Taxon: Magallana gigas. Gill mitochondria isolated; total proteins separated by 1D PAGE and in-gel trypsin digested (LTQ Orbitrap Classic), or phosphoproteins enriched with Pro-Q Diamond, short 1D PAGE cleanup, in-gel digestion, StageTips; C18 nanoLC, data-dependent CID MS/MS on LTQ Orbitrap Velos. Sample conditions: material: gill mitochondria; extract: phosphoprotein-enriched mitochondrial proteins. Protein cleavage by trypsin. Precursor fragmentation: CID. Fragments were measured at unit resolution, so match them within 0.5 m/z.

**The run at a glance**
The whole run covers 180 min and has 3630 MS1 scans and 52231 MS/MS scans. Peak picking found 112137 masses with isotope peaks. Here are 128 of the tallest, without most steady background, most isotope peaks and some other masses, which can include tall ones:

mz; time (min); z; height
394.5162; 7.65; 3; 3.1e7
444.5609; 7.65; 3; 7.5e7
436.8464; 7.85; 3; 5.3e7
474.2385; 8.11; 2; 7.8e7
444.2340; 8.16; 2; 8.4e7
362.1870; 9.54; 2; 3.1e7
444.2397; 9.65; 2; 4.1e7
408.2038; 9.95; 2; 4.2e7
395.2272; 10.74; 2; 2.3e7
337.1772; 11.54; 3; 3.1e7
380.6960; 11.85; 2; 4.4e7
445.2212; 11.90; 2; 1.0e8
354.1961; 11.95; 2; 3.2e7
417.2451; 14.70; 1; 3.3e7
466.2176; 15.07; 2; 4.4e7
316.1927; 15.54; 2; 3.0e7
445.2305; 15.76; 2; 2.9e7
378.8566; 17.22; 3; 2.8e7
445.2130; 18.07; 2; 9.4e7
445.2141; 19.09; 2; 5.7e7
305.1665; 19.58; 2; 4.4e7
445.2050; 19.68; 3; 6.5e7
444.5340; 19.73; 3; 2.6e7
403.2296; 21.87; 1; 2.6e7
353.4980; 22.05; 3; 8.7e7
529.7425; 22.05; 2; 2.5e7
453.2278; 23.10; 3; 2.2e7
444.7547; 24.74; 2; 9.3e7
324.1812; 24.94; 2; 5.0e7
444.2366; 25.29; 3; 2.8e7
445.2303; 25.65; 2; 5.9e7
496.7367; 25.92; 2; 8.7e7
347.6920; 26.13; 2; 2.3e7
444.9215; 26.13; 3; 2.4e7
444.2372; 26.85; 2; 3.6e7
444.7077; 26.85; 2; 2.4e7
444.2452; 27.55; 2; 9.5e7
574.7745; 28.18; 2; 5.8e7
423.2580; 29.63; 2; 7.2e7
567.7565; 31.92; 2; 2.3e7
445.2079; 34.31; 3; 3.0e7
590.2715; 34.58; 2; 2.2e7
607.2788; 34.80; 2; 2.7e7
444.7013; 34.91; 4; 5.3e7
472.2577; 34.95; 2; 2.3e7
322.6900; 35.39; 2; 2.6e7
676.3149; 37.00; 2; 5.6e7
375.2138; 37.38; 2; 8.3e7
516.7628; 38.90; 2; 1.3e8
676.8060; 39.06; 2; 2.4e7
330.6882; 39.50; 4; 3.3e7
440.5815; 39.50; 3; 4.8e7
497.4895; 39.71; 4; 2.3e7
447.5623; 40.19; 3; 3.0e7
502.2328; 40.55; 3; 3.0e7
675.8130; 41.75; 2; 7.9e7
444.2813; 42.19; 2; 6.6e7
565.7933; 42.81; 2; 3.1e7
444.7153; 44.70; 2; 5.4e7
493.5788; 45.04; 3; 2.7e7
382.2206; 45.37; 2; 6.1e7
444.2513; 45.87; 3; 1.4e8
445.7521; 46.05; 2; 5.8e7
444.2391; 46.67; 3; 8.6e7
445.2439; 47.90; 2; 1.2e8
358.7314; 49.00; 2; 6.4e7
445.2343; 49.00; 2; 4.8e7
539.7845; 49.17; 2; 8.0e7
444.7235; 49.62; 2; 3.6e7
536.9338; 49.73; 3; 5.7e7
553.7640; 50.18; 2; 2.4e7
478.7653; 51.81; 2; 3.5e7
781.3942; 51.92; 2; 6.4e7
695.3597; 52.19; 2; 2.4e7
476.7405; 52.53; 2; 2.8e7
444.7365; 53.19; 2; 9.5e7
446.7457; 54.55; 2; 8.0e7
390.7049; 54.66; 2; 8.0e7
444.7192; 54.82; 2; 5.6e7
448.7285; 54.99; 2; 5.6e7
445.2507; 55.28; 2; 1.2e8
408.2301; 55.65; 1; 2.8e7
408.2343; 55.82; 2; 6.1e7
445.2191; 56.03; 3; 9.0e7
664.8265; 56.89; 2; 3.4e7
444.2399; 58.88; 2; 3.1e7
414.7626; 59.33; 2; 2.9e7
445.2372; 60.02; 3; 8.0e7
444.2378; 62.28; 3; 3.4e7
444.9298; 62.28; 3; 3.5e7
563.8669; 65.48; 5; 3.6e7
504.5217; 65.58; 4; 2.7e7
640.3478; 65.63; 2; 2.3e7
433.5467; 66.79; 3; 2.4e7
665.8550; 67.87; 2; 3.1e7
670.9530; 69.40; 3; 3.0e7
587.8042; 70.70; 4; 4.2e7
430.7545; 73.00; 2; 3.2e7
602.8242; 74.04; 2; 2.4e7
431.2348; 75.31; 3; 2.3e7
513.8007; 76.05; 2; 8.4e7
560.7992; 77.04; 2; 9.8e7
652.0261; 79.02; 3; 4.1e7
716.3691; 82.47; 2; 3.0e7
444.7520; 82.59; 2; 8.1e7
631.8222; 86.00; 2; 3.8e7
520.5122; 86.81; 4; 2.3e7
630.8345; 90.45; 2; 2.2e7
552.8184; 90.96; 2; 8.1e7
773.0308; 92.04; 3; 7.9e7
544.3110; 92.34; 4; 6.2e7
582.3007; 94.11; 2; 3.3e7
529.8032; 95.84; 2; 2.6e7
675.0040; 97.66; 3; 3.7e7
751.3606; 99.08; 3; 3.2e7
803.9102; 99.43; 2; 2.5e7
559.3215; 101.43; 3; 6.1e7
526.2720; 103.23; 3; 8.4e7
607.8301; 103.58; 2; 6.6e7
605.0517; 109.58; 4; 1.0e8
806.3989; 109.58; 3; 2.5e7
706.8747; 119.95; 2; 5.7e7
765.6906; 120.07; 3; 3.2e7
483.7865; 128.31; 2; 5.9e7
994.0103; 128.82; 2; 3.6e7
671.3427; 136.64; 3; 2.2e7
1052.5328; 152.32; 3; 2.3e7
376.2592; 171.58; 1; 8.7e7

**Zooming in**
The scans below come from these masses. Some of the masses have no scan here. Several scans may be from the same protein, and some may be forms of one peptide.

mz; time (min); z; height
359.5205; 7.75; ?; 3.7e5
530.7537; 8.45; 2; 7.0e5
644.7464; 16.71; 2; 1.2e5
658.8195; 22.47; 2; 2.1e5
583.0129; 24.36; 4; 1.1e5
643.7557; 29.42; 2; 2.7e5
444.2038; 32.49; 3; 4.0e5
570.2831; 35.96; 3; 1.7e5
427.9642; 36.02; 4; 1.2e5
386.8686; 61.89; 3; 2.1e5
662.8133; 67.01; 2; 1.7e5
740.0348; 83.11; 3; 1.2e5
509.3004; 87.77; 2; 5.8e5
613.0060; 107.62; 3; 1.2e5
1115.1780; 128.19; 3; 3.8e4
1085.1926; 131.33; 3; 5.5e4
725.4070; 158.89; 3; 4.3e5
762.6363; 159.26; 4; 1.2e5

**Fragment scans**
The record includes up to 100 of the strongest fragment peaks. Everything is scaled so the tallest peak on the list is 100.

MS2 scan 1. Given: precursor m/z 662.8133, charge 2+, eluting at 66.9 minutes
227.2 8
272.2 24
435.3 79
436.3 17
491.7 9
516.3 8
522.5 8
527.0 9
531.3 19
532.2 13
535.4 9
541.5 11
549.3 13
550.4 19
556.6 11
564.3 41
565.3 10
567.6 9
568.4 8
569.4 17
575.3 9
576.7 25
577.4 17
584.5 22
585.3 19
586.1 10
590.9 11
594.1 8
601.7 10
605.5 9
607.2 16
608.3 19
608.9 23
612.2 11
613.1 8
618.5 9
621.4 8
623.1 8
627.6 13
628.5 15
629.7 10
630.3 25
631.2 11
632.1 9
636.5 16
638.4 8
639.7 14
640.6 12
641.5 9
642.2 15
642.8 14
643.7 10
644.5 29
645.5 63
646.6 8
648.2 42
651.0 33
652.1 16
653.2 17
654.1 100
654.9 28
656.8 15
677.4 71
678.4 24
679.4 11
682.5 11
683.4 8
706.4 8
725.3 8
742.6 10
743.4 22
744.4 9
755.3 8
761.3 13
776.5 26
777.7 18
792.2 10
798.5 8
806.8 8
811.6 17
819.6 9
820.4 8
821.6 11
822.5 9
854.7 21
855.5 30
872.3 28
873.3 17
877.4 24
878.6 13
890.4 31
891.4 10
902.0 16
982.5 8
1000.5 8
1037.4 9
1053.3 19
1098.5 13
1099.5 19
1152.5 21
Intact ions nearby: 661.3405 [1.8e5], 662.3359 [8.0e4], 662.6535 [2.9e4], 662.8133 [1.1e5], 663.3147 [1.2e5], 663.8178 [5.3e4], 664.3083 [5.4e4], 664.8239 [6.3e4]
Assigned peaks: 272.2 [y2], 435.3 [y3], 564.3 [y4], 677.4 [y5], 776.5 [y6], 877.4 [y7], 1037.4 [y8], 1152.5 [y9], 549.3 [b5], 648.2 [b6], 761.3 [b7], 890.4 [b8], 654.1 [p-H2O^2], 436.3 [y3+i], 565.3 [y4+i], 678.4 [y5+i], 878.6 [y7+i], 891.4 [b8+i]
What it could be:
1. TADC[Carbamidomethyl]TVLEYPR: 0.99

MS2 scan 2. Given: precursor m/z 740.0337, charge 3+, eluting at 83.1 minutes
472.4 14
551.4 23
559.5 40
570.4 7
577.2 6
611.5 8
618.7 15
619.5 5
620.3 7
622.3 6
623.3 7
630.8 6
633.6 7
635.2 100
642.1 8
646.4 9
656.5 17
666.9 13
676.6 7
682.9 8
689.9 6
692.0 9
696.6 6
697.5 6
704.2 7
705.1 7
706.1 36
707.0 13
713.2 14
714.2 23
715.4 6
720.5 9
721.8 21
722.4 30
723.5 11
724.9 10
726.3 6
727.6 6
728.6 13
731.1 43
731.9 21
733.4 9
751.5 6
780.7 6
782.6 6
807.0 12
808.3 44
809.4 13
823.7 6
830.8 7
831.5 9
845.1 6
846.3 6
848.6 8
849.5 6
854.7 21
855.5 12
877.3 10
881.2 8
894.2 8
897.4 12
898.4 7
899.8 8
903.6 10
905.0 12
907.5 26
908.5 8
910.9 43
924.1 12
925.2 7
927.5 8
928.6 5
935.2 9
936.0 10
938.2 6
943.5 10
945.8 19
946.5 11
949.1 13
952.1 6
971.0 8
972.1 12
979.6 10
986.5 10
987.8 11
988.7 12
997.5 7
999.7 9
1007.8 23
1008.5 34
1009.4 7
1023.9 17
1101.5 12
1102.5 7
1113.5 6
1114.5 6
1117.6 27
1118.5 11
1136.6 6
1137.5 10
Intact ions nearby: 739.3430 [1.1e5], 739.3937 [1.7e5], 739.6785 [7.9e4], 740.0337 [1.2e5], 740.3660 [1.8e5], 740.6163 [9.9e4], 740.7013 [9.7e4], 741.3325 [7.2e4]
Assigned peaks: none made
What it could be: unknown

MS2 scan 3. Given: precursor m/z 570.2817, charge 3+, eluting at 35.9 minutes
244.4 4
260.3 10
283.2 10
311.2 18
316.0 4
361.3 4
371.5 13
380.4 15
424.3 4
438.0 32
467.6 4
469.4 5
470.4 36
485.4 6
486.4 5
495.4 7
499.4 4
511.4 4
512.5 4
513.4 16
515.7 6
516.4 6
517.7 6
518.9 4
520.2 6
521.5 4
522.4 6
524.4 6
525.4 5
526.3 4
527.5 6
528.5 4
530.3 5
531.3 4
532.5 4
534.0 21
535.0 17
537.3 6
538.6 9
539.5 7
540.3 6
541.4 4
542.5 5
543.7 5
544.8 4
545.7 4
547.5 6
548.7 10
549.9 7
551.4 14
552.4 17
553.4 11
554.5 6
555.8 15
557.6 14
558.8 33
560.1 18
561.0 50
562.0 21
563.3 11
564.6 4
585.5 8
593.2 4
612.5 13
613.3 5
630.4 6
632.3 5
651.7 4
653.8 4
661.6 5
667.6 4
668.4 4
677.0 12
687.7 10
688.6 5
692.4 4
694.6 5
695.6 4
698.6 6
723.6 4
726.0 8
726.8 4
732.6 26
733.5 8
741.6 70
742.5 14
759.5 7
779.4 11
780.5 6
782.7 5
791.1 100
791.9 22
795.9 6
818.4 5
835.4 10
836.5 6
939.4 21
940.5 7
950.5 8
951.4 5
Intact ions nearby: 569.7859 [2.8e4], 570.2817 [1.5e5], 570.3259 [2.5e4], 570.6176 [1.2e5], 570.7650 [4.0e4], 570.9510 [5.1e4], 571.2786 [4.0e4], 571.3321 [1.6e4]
Assigned peaks: 516.4 [y4], 630.4 [y5], 759.5 [y6], 380.4 [y6^2], 438.0 [y7^2], 538.6 [y9^2], 612.5 [y10^2], 677.0 [y11^2], 741.6 [y12^2], 791.1 [y13^2], 835.4 [b7], 950.5 [b8], 836.5 [b7+i], 951.4 [b8+i]
What it could be:
1. KVEEFSDDENQIKK: 0.99

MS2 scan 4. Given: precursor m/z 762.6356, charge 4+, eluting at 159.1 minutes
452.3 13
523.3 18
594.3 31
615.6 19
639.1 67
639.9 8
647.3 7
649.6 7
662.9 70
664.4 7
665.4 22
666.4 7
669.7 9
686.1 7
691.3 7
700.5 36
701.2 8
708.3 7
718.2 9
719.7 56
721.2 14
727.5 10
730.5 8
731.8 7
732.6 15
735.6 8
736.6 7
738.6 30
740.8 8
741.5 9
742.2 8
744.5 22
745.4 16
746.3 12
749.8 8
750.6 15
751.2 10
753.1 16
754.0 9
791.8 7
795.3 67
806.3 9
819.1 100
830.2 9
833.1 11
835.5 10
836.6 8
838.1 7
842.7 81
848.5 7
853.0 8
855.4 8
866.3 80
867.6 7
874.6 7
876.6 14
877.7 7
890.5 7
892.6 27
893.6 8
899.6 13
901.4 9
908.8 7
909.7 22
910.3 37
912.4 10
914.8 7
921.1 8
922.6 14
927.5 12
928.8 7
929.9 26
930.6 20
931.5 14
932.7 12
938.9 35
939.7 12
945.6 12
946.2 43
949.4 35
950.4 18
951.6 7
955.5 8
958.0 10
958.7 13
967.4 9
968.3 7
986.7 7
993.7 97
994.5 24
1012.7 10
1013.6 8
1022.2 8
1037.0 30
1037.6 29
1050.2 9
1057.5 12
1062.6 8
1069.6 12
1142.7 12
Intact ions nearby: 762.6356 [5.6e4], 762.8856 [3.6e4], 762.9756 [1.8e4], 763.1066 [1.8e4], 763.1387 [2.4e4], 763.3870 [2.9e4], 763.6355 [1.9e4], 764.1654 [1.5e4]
Assigned peaks: none made
What it could be: no confident match

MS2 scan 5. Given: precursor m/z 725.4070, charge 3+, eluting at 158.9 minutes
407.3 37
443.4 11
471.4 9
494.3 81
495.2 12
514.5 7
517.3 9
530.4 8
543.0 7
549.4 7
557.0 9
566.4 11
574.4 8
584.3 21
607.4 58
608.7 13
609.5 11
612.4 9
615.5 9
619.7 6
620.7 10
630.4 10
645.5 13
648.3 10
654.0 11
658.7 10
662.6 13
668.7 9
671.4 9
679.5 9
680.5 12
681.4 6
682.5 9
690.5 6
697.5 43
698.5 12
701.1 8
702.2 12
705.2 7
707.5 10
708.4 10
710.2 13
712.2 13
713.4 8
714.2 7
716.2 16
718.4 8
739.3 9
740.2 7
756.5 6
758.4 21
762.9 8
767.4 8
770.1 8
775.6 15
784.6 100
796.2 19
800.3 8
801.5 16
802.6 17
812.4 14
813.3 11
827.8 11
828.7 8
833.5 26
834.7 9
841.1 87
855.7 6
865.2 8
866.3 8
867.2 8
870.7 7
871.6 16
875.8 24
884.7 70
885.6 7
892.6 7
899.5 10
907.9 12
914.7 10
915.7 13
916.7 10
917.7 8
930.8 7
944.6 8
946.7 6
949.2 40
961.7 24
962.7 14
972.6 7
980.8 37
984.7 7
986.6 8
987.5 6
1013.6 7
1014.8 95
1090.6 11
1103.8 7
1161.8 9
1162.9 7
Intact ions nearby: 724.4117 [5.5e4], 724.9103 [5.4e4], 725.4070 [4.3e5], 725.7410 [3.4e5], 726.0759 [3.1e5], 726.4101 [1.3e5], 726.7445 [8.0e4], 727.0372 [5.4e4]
Assigned peaks: 407.3 [y3], 494.3 [y4], 607.4 [y5], 833.5 [y7], 961.7 [y8], 1090.6 [y9], 796.2 [y14^2], 980.8 [y17^2], 584.3 [b5], 697.5 [b6], 812.4 [b7], 899.5 [b8], 1013.6 [b9], 543.0 [b10^2], 671.4 [b12^2], 784.6 [b14^2], 841.1 [b15^2], 884.7 [b16^2], 1014.8 [b18^2], 944.6 [y8-NH3], 679.5 [b6-H2O], 680.5 [b6-NH3], 775.6 [b14-H2O^2], 949.2 [b17-H2O^2], 495.2 [y4+i], 681.4 [b6-NH3+i], 698.5 [b6+i], 834.7 [y7+i], 962.7 [y8+i]
What it could be:
1. TIQQLLDSNAEQLLISFIK: 0.99

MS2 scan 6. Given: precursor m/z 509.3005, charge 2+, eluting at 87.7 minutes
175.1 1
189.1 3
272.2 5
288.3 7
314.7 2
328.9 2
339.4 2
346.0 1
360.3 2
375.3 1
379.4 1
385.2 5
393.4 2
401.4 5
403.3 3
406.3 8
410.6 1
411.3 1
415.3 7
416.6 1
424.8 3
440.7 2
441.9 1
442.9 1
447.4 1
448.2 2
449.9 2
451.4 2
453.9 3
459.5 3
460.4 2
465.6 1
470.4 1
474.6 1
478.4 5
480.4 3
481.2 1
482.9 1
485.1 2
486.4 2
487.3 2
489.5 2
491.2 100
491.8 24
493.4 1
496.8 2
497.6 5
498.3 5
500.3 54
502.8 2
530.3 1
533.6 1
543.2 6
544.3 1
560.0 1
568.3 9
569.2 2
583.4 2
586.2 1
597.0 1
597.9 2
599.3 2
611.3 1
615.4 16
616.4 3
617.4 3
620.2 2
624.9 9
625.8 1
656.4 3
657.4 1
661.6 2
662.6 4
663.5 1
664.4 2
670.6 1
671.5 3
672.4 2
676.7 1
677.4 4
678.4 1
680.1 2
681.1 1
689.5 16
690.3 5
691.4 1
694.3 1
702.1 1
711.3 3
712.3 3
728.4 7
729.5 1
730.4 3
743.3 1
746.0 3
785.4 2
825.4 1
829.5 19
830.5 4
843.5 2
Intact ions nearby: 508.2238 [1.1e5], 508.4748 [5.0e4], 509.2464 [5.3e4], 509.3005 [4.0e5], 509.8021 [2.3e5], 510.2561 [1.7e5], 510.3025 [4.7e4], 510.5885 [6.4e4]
Assigned peaks: 288.3 [y2], 401.4 [y3], 615.4 [y5], 728.4 [y6], 829.5 [y7], 189.1 [b2], 403.3 [b4], 730.4 [b7], 272.2 [b3-H2O], 385.2 [b4-H2O], 599.3 [b6-H2O], 712.3 [b7-H2O], 616.4 [y5+i], 729.5 [y6+i], 830.5 [y7+i]
What it could be:
1. STTIDVLLR: 0.99

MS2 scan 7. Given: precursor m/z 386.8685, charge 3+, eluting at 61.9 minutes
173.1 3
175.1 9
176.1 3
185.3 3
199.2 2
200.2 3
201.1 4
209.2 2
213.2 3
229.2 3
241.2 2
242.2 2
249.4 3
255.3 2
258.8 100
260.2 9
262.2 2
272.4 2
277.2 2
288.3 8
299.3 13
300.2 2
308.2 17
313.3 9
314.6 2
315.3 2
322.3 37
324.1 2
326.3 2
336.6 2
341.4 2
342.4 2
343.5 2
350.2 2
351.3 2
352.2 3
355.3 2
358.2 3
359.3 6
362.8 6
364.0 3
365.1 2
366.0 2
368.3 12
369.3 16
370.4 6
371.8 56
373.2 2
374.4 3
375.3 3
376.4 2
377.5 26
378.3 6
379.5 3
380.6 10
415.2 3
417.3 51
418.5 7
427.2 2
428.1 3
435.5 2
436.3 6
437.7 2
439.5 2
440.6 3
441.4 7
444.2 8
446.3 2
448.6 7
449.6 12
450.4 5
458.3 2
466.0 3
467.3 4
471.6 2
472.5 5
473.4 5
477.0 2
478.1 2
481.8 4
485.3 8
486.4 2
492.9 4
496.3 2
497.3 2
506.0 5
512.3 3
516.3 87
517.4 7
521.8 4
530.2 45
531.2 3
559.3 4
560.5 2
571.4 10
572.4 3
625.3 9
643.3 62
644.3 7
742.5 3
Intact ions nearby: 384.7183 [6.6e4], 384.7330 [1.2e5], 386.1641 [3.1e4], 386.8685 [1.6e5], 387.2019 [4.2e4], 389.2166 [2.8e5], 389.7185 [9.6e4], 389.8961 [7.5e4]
Assigned peaks: 175.1 [y1], 288.3 [y2], 417.3 [y3], 516.3 [y4], 258.8 [y4^2], 358.2 [b3], 530.2 [b5], 643.3 [b6], 322.3 [b6^2], 371.8 [b7^2], 625.3 [b6-H2O], 313.3 [b6-H2O^2], 517.4 [y4+i], 531.2 [b5+i], 644.3 [b6+i]
What it could be:
1. HYGDGIVELR: 0.99

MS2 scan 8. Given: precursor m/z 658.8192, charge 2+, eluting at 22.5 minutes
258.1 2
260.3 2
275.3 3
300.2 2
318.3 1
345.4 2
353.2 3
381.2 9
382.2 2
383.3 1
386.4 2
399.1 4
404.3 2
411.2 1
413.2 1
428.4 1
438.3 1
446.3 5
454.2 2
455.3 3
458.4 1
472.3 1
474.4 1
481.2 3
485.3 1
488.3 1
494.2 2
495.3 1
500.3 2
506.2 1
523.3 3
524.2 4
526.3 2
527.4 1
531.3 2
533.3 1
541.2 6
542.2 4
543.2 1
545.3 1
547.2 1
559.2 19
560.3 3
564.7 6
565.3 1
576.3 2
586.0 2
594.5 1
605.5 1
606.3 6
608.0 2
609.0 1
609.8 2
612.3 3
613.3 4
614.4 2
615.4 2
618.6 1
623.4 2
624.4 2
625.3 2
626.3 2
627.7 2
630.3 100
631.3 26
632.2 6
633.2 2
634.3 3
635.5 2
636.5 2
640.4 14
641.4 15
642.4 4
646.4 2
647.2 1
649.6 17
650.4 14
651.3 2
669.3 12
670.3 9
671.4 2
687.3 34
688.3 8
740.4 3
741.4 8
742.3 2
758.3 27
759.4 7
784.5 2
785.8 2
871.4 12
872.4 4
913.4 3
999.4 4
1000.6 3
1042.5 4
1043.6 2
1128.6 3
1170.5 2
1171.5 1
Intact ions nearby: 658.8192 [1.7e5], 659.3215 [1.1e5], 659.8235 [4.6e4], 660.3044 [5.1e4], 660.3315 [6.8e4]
Assigned peaks: 275.3 [y2], 404.3 [y3], 630.3 [y5], 758.3 [y6], 871.4 [y7], 999.4 [y8], 1128.6 [y9], 446.3 [b4], 559.2 [b5], 687.3 [b6], 913.4 [b8], 1042.5 [b9], 1170.5 [b10], 258.1 [y2-NH3], 612.3 [y5-H2O], 613.3 [y5-NH3], 740.4 [y6-H2O], 741.4 [y6-NH3], 541.2 [b5-H2O], 669.3 [b6-H2O], 531.3 [a5], 649.6 [p-H2O^2], 560.3 [b5+i], 614.4 [y5-NH3+i], 631.3 [y5+i], 688.3 [b6+i], 742.3 [y6-NH3+i], 759.4 [y6+i], 872.4 [y7+i], 1000.6 [y8+i], 1043.6 [b9+i], 1171.5 [b10+i]
What it could be:
1. TSEQLQPEEQK: 0.99

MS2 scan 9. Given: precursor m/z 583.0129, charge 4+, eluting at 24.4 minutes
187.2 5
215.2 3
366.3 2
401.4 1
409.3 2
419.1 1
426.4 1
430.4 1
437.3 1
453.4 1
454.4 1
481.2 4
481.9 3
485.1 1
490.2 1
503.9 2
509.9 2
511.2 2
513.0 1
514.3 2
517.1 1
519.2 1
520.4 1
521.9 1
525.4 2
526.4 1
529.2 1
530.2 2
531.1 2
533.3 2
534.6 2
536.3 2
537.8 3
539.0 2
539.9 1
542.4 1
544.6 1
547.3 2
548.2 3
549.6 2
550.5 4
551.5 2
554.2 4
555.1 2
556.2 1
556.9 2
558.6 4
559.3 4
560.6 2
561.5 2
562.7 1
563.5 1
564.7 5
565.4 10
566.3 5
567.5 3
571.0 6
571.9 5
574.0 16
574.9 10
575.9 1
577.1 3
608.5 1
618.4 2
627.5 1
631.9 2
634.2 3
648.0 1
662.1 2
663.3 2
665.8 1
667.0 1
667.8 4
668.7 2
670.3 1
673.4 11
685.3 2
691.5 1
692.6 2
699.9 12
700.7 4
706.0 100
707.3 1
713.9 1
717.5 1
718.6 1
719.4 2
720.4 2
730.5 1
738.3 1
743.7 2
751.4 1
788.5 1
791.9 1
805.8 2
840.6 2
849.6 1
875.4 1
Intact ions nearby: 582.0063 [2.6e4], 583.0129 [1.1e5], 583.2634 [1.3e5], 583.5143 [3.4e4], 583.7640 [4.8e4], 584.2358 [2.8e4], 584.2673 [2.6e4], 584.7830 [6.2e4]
Assigned peaks: none made
What it could be: unassigned

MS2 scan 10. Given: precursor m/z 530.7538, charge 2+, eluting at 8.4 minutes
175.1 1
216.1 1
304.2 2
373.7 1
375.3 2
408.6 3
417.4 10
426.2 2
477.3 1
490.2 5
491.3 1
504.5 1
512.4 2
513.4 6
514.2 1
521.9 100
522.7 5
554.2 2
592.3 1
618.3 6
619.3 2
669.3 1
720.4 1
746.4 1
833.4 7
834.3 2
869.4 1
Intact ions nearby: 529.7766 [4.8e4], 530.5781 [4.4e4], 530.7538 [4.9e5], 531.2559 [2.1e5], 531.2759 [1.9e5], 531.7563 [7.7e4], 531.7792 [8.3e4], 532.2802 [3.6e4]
Assigned peaks: 304.2 [y2], 375.3 [y3], 490.2 [y4], 618.3 [y5], 833.4 [y7], 417.4 [y7^2], 426.2 [b4-NH3], 521.9 [p-H2O^2], 491.3 [y4+i], 619.3 [y5+i], 834.3 [y7+i]
What it could be:
1. QVSQQDAER: 0.99

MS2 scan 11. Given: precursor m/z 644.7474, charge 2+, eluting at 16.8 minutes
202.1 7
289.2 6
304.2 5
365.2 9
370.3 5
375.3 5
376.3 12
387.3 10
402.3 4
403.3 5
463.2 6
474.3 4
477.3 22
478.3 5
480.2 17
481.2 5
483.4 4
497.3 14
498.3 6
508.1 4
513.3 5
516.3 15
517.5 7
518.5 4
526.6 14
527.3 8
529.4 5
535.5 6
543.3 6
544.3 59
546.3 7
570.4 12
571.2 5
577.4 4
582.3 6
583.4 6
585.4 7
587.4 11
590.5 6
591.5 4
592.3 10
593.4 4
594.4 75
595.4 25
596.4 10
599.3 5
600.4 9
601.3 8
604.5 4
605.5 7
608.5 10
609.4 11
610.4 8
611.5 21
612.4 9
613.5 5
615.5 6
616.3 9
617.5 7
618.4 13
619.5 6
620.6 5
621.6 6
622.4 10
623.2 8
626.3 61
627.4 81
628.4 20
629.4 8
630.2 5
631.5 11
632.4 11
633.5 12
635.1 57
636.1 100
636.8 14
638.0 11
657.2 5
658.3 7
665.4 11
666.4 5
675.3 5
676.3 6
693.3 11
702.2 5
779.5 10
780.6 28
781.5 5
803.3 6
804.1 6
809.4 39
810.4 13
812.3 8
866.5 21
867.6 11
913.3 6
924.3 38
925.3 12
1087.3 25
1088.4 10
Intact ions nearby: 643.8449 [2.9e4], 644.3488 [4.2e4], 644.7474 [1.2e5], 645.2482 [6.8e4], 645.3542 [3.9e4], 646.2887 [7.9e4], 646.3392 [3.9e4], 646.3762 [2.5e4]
Assigned peaks: 289.2 [y3], 376.3 [y4], 477.3 [y5], 592.3 [y6], 809.4 [y8], 924.3 [y9], 1087.3 [y10], 544.3 [y10^2], 202.1 [b2], 365.2 [b3], 480.2 [b4], 812.3 [b7], 913.3 [b8], 463.2 [b4-NH3], 636.1 [p-H2O^2], 478.3 [y5+i], 481.2 [b4+i], 593.4 [y6+i], 810.4 [y8+i], 925.3 [y9+i], 1088.4 [y10+i]
What it could be:
1. SNYDC[Carbamidomethyl]GDTSGGR: 0.99

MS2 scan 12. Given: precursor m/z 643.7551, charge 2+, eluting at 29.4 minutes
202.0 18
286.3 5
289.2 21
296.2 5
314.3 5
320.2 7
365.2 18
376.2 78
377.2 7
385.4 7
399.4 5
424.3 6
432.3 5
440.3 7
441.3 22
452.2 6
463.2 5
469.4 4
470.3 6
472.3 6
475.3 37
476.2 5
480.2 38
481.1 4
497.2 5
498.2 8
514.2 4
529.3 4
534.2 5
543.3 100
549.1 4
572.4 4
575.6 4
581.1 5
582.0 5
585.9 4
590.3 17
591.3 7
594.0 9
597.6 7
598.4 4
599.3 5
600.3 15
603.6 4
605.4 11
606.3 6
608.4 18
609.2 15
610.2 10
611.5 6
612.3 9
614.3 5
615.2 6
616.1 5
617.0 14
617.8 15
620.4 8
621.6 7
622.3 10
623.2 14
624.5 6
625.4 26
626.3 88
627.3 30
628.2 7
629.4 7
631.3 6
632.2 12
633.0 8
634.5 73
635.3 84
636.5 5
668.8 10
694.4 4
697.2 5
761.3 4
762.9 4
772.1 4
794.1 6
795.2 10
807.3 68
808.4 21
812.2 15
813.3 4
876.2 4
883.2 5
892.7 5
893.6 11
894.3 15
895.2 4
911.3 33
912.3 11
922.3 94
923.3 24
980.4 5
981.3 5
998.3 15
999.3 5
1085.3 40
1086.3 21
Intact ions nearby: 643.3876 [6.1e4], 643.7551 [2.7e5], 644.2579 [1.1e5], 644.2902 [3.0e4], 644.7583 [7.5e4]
Assigned peaks: 289.2 [y3], 376.2 [y4], 475.3 [y5], 590.3 [y6], 807.3 [y8], 922.3 [y9], 1085.3 [y10], 543.3 [y10^2], 600.3 [y11^2], 202.0 [b2], 365.2 [b3], 480.2 [b4], 697.2 [b6], 812.2 [b7], 911.3 [b8], 998.3 [b9], 572.4 [y6-H2O], 463.2 [b4-NH3], 622.3 [b5-H2O], 623.2 [b5-NH3], 794.1 [b7-H2O], 795.2 [b7-NH3], 894.3 [b8-NH3], 981.3 [b9-NH3], 452.2 [a4], 634.5 [p-H2O^2], 377.2 [y4+i], 476.2 [y5+i], 481.1 [b4+i], 591.3 [y6+i], 808.4 [y8+i], 813.3 [b7+i], 895.2 [b8-NH3+i], 912.3 [b8+i], 923.3 [y9+i], 999.3 [b9+i], 1086.3 [y10+i]
What it could be:
1. SNYDC[Carbamidomethyl]GDVSGGR: 0.99

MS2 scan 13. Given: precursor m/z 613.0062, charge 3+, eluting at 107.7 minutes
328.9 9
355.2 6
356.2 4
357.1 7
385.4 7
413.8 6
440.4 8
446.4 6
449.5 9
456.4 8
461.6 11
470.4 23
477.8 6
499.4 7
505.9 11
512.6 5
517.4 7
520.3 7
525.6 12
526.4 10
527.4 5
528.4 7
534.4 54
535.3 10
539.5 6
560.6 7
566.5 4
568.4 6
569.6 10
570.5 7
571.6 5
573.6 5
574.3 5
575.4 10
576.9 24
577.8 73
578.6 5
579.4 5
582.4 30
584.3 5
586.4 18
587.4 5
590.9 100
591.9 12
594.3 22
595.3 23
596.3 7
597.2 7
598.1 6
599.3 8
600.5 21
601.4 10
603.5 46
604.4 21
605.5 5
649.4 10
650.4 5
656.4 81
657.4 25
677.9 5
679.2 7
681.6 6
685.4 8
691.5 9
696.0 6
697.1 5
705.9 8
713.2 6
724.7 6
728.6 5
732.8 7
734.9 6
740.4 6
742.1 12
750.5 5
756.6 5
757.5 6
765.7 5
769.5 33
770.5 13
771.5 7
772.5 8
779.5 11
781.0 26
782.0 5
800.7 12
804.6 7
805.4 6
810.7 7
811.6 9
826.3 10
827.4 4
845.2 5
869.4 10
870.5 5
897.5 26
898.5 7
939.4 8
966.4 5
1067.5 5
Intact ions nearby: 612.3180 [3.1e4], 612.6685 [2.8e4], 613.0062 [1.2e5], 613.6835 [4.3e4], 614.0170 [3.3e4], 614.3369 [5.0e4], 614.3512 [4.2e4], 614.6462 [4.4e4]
Assigned peaks: 656.4 [y6], 328.9 [y6^2], 769.5 [y7], 897.5 [y8], 449.5 [y8^2], 505.9 [y9^2], 826.3 [b7], 939.4 [b8], 470.4 [b8^2], 1067.5 [b9], 534.4 [b9^2], 590.9 [b10^2], 781.0 [b14^2], 657.4 [y6+i], 770.5 [y7+i], 827.4 [b7+i], 898.5 [y8+i]
What it could be:
1. LNHNAEFLQLPIGLEK at M+1: 0.99

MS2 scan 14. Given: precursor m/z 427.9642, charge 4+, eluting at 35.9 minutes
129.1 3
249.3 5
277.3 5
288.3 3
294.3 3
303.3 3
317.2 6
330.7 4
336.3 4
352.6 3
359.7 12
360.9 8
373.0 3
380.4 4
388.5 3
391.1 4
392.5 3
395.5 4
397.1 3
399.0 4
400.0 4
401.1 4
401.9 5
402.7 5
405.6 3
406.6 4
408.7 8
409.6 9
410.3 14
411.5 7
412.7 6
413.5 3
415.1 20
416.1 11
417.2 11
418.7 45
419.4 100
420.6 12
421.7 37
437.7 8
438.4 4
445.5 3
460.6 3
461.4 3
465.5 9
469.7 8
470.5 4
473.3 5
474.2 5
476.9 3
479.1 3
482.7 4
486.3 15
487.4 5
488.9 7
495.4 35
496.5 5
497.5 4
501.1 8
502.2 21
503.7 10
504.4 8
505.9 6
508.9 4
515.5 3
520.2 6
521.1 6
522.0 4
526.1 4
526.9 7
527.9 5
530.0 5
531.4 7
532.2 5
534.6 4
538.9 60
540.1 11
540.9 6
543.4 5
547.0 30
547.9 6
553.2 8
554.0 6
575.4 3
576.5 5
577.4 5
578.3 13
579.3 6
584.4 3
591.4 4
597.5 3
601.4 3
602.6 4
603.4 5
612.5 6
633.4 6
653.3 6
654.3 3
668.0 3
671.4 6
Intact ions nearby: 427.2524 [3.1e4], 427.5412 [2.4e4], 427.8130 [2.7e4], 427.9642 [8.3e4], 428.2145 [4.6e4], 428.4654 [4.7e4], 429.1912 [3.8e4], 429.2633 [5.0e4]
Assigned peaks: 437.7 [y7^2], 495.4 [y8^2], 538.9 [y9^2], 359.7 [y9^3], 486.3 [b4], 633.4 [b5], 360.9 [b6^2], 418.7 [b7^2], 487.4 [b4+i]
What it could be:
1. KVEEFSDDENQIKK: 0.95

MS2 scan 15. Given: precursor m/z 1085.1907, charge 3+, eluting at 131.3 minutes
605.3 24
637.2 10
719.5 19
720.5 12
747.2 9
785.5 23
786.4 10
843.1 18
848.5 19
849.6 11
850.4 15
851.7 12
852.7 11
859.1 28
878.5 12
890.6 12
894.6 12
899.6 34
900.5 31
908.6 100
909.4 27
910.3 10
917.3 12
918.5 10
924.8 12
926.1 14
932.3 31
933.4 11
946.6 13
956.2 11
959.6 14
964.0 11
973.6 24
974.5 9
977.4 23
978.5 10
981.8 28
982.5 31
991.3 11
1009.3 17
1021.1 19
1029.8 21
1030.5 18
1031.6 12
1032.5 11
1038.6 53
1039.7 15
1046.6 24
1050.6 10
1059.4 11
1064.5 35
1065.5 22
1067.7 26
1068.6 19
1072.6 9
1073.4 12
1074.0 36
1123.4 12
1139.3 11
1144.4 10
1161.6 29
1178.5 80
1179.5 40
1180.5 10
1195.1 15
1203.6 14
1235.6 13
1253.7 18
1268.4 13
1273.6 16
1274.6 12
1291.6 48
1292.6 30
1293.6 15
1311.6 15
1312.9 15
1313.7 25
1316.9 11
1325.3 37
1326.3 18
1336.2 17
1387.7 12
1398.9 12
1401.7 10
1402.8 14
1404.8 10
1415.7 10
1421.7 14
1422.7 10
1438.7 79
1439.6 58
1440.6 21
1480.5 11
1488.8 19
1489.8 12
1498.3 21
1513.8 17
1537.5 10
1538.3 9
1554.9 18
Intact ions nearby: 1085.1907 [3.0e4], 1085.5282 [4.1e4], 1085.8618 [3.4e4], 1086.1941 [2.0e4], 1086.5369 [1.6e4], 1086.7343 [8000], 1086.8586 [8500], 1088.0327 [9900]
Assigned peaks: 605.3 [y5], 848.5 [y7], 977.4 [y8], 1064.5 [y9], 1178.5 [y10], 1291.6 [y11], 1438.7 [y12], 1161.6 [y20^2], 1273.6 [b11], 1401.7 [b12], 859.1 [b15^2], 908.6 [b16^2], 1038.6 [b18^2], 1139.3 [b20^2], 1203.6 [b21^2], 1325.3 [b23^2], 899.6 [b16-H2O^2], 932.3 [b8 or y24^3], 1488.8 [b26-H2O^2 or b13], 849.6 [y7+i], 978.5 [y8+i], 1065.5 [y9+i], 1179.5 [y10+i], 1292.6 [y11+i], 1439.6 [y12+i]
What it could be:
1. IDETGIRFPDEQSNNVFLNSEENPTFLK: 0.99

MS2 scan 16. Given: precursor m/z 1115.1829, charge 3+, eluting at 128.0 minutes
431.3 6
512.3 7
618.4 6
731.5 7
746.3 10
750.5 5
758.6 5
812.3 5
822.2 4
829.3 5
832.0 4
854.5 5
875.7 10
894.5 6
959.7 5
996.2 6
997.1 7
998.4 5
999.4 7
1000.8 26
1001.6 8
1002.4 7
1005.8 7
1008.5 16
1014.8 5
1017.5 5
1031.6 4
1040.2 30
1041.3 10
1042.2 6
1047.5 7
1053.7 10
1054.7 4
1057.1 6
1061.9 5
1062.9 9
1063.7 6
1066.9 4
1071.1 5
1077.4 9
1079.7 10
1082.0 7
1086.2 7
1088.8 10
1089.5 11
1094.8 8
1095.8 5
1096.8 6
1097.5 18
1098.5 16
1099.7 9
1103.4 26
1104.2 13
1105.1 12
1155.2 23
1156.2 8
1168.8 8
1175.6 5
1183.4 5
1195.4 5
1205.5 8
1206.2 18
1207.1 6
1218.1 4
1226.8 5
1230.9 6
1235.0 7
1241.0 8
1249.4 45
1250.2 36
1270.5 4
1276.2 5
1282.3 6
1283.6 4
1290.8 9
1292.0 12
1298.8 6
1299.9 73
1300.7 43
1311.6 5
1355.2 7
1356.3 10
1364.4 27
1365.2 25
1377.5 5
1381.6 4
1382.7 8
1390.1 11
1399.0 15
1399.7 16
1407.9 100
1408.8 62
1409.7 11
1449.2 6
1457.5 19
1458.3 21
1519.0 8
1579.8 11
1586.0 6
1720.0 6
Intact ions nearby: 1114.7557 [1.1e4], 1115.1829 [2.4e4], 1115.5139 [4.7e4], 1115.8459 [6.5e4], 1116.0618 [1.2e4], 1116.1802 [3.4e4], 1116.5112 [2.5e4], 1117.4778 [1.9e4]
Assigned peaks: 618.4 [y5], 731.5 [y6], 894.5 [y7], 1008.5 [y8], 875.7 [y14^2], 1040.2 [y17^2], 1155.2 [y19^2], 1205.5 [y20^2], 1249.4 [y21^2], 1299.9 [y22^2], 1364.4 [y23^2], 1407.9 [y24^2], 1457.5 [y25^2], 431.3 [b4], 746.3 [b7], 1290.8 [y22-H2O^2], 512.3 [b5-H2O], 829.3 [b8-H2O], 1017.5 [b10-H2O]
What it could be:
1. VSDEVSETSTTESNQSFQHELNYLSNELR: 0.99

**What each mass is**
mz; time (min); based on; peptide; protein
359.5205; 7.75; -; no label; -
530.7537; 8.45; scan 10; QVSQQDAER; Prohibitin (A0A8W8L3N4)
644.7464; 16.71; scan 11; SNYDC[Carbamidomethyl]GDTSGGR; a variant or close relative of Galactosylceramide sulfotransferase (K1QNX8)
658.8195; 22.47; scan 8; TSEQLQPEEQK; Uncharacterized protein (A0A8W8JJY3)
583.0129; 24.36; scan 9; no label; -
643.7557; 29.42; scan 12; SNYDC[Carbamidomethyl]GDVSGGR; Galactosylceramide sulfotransferase (K1QNX8)
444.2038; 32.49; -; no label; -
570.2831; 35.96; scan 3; KVEEFSDDENQIKK; Chromo domain-containing protein (A0A8W8N0M4)
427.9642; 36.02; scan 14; KVEEFSDDENQIKK; Chromo domain-containing protein (A0A8W8N0M4)
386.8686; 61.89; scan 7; HYGDGIVELR; a variant or close relative of Prohibitin (A0A8W8L3N4)
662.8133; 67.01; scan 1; TADC[Carbamidomethyl]TVLEYPR; a variant or close relative of Protein G7c (K1PK36)
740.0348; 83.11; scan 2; no label; -
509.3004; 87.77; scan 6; STTIDVLLR; Calcium uniporter protein (K1QGP7)
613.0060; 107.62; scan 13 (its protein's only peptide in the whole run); LNHNAEFLQLPIGLEK at M+1; Elongation factor G, mitochondrial (K1QST9) (rests on one peptide)
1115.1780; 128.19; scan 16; VSDEVSETSTTESNQSFQHELNYLSNELR; Uncharacterized protein (K1PIF9)
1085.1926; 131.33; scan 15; IDETGIRFPDEQSNNVFLNSEENPTFLK; a variant or close relative of Uncharacterized protein (A0A8W8NH25)
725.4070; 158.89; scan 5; TIQQLLDSNAEQLLISFIK; Uncharacterized protein (A0A8W8JJY3)
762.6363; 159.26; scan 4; no label; -

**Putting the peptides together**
- Scans 5 and 8: 2 peptides of Uncharacterized protein (A0A8W8JJY3, Magallana gigas). These scans cover residues 299-309 and 390-408 of its 656 residues.
- Scans 7 and 10: 2 peptides of Prohibitin (A0A8W8L3N4, Magallana gigas) or of its close relatives.
- Scans 11 and 12: 2 peptides of Galactosylceramide sulfotransferase (CGI_10015992, K1QNX8, Magallana gigas) or of its close relatives.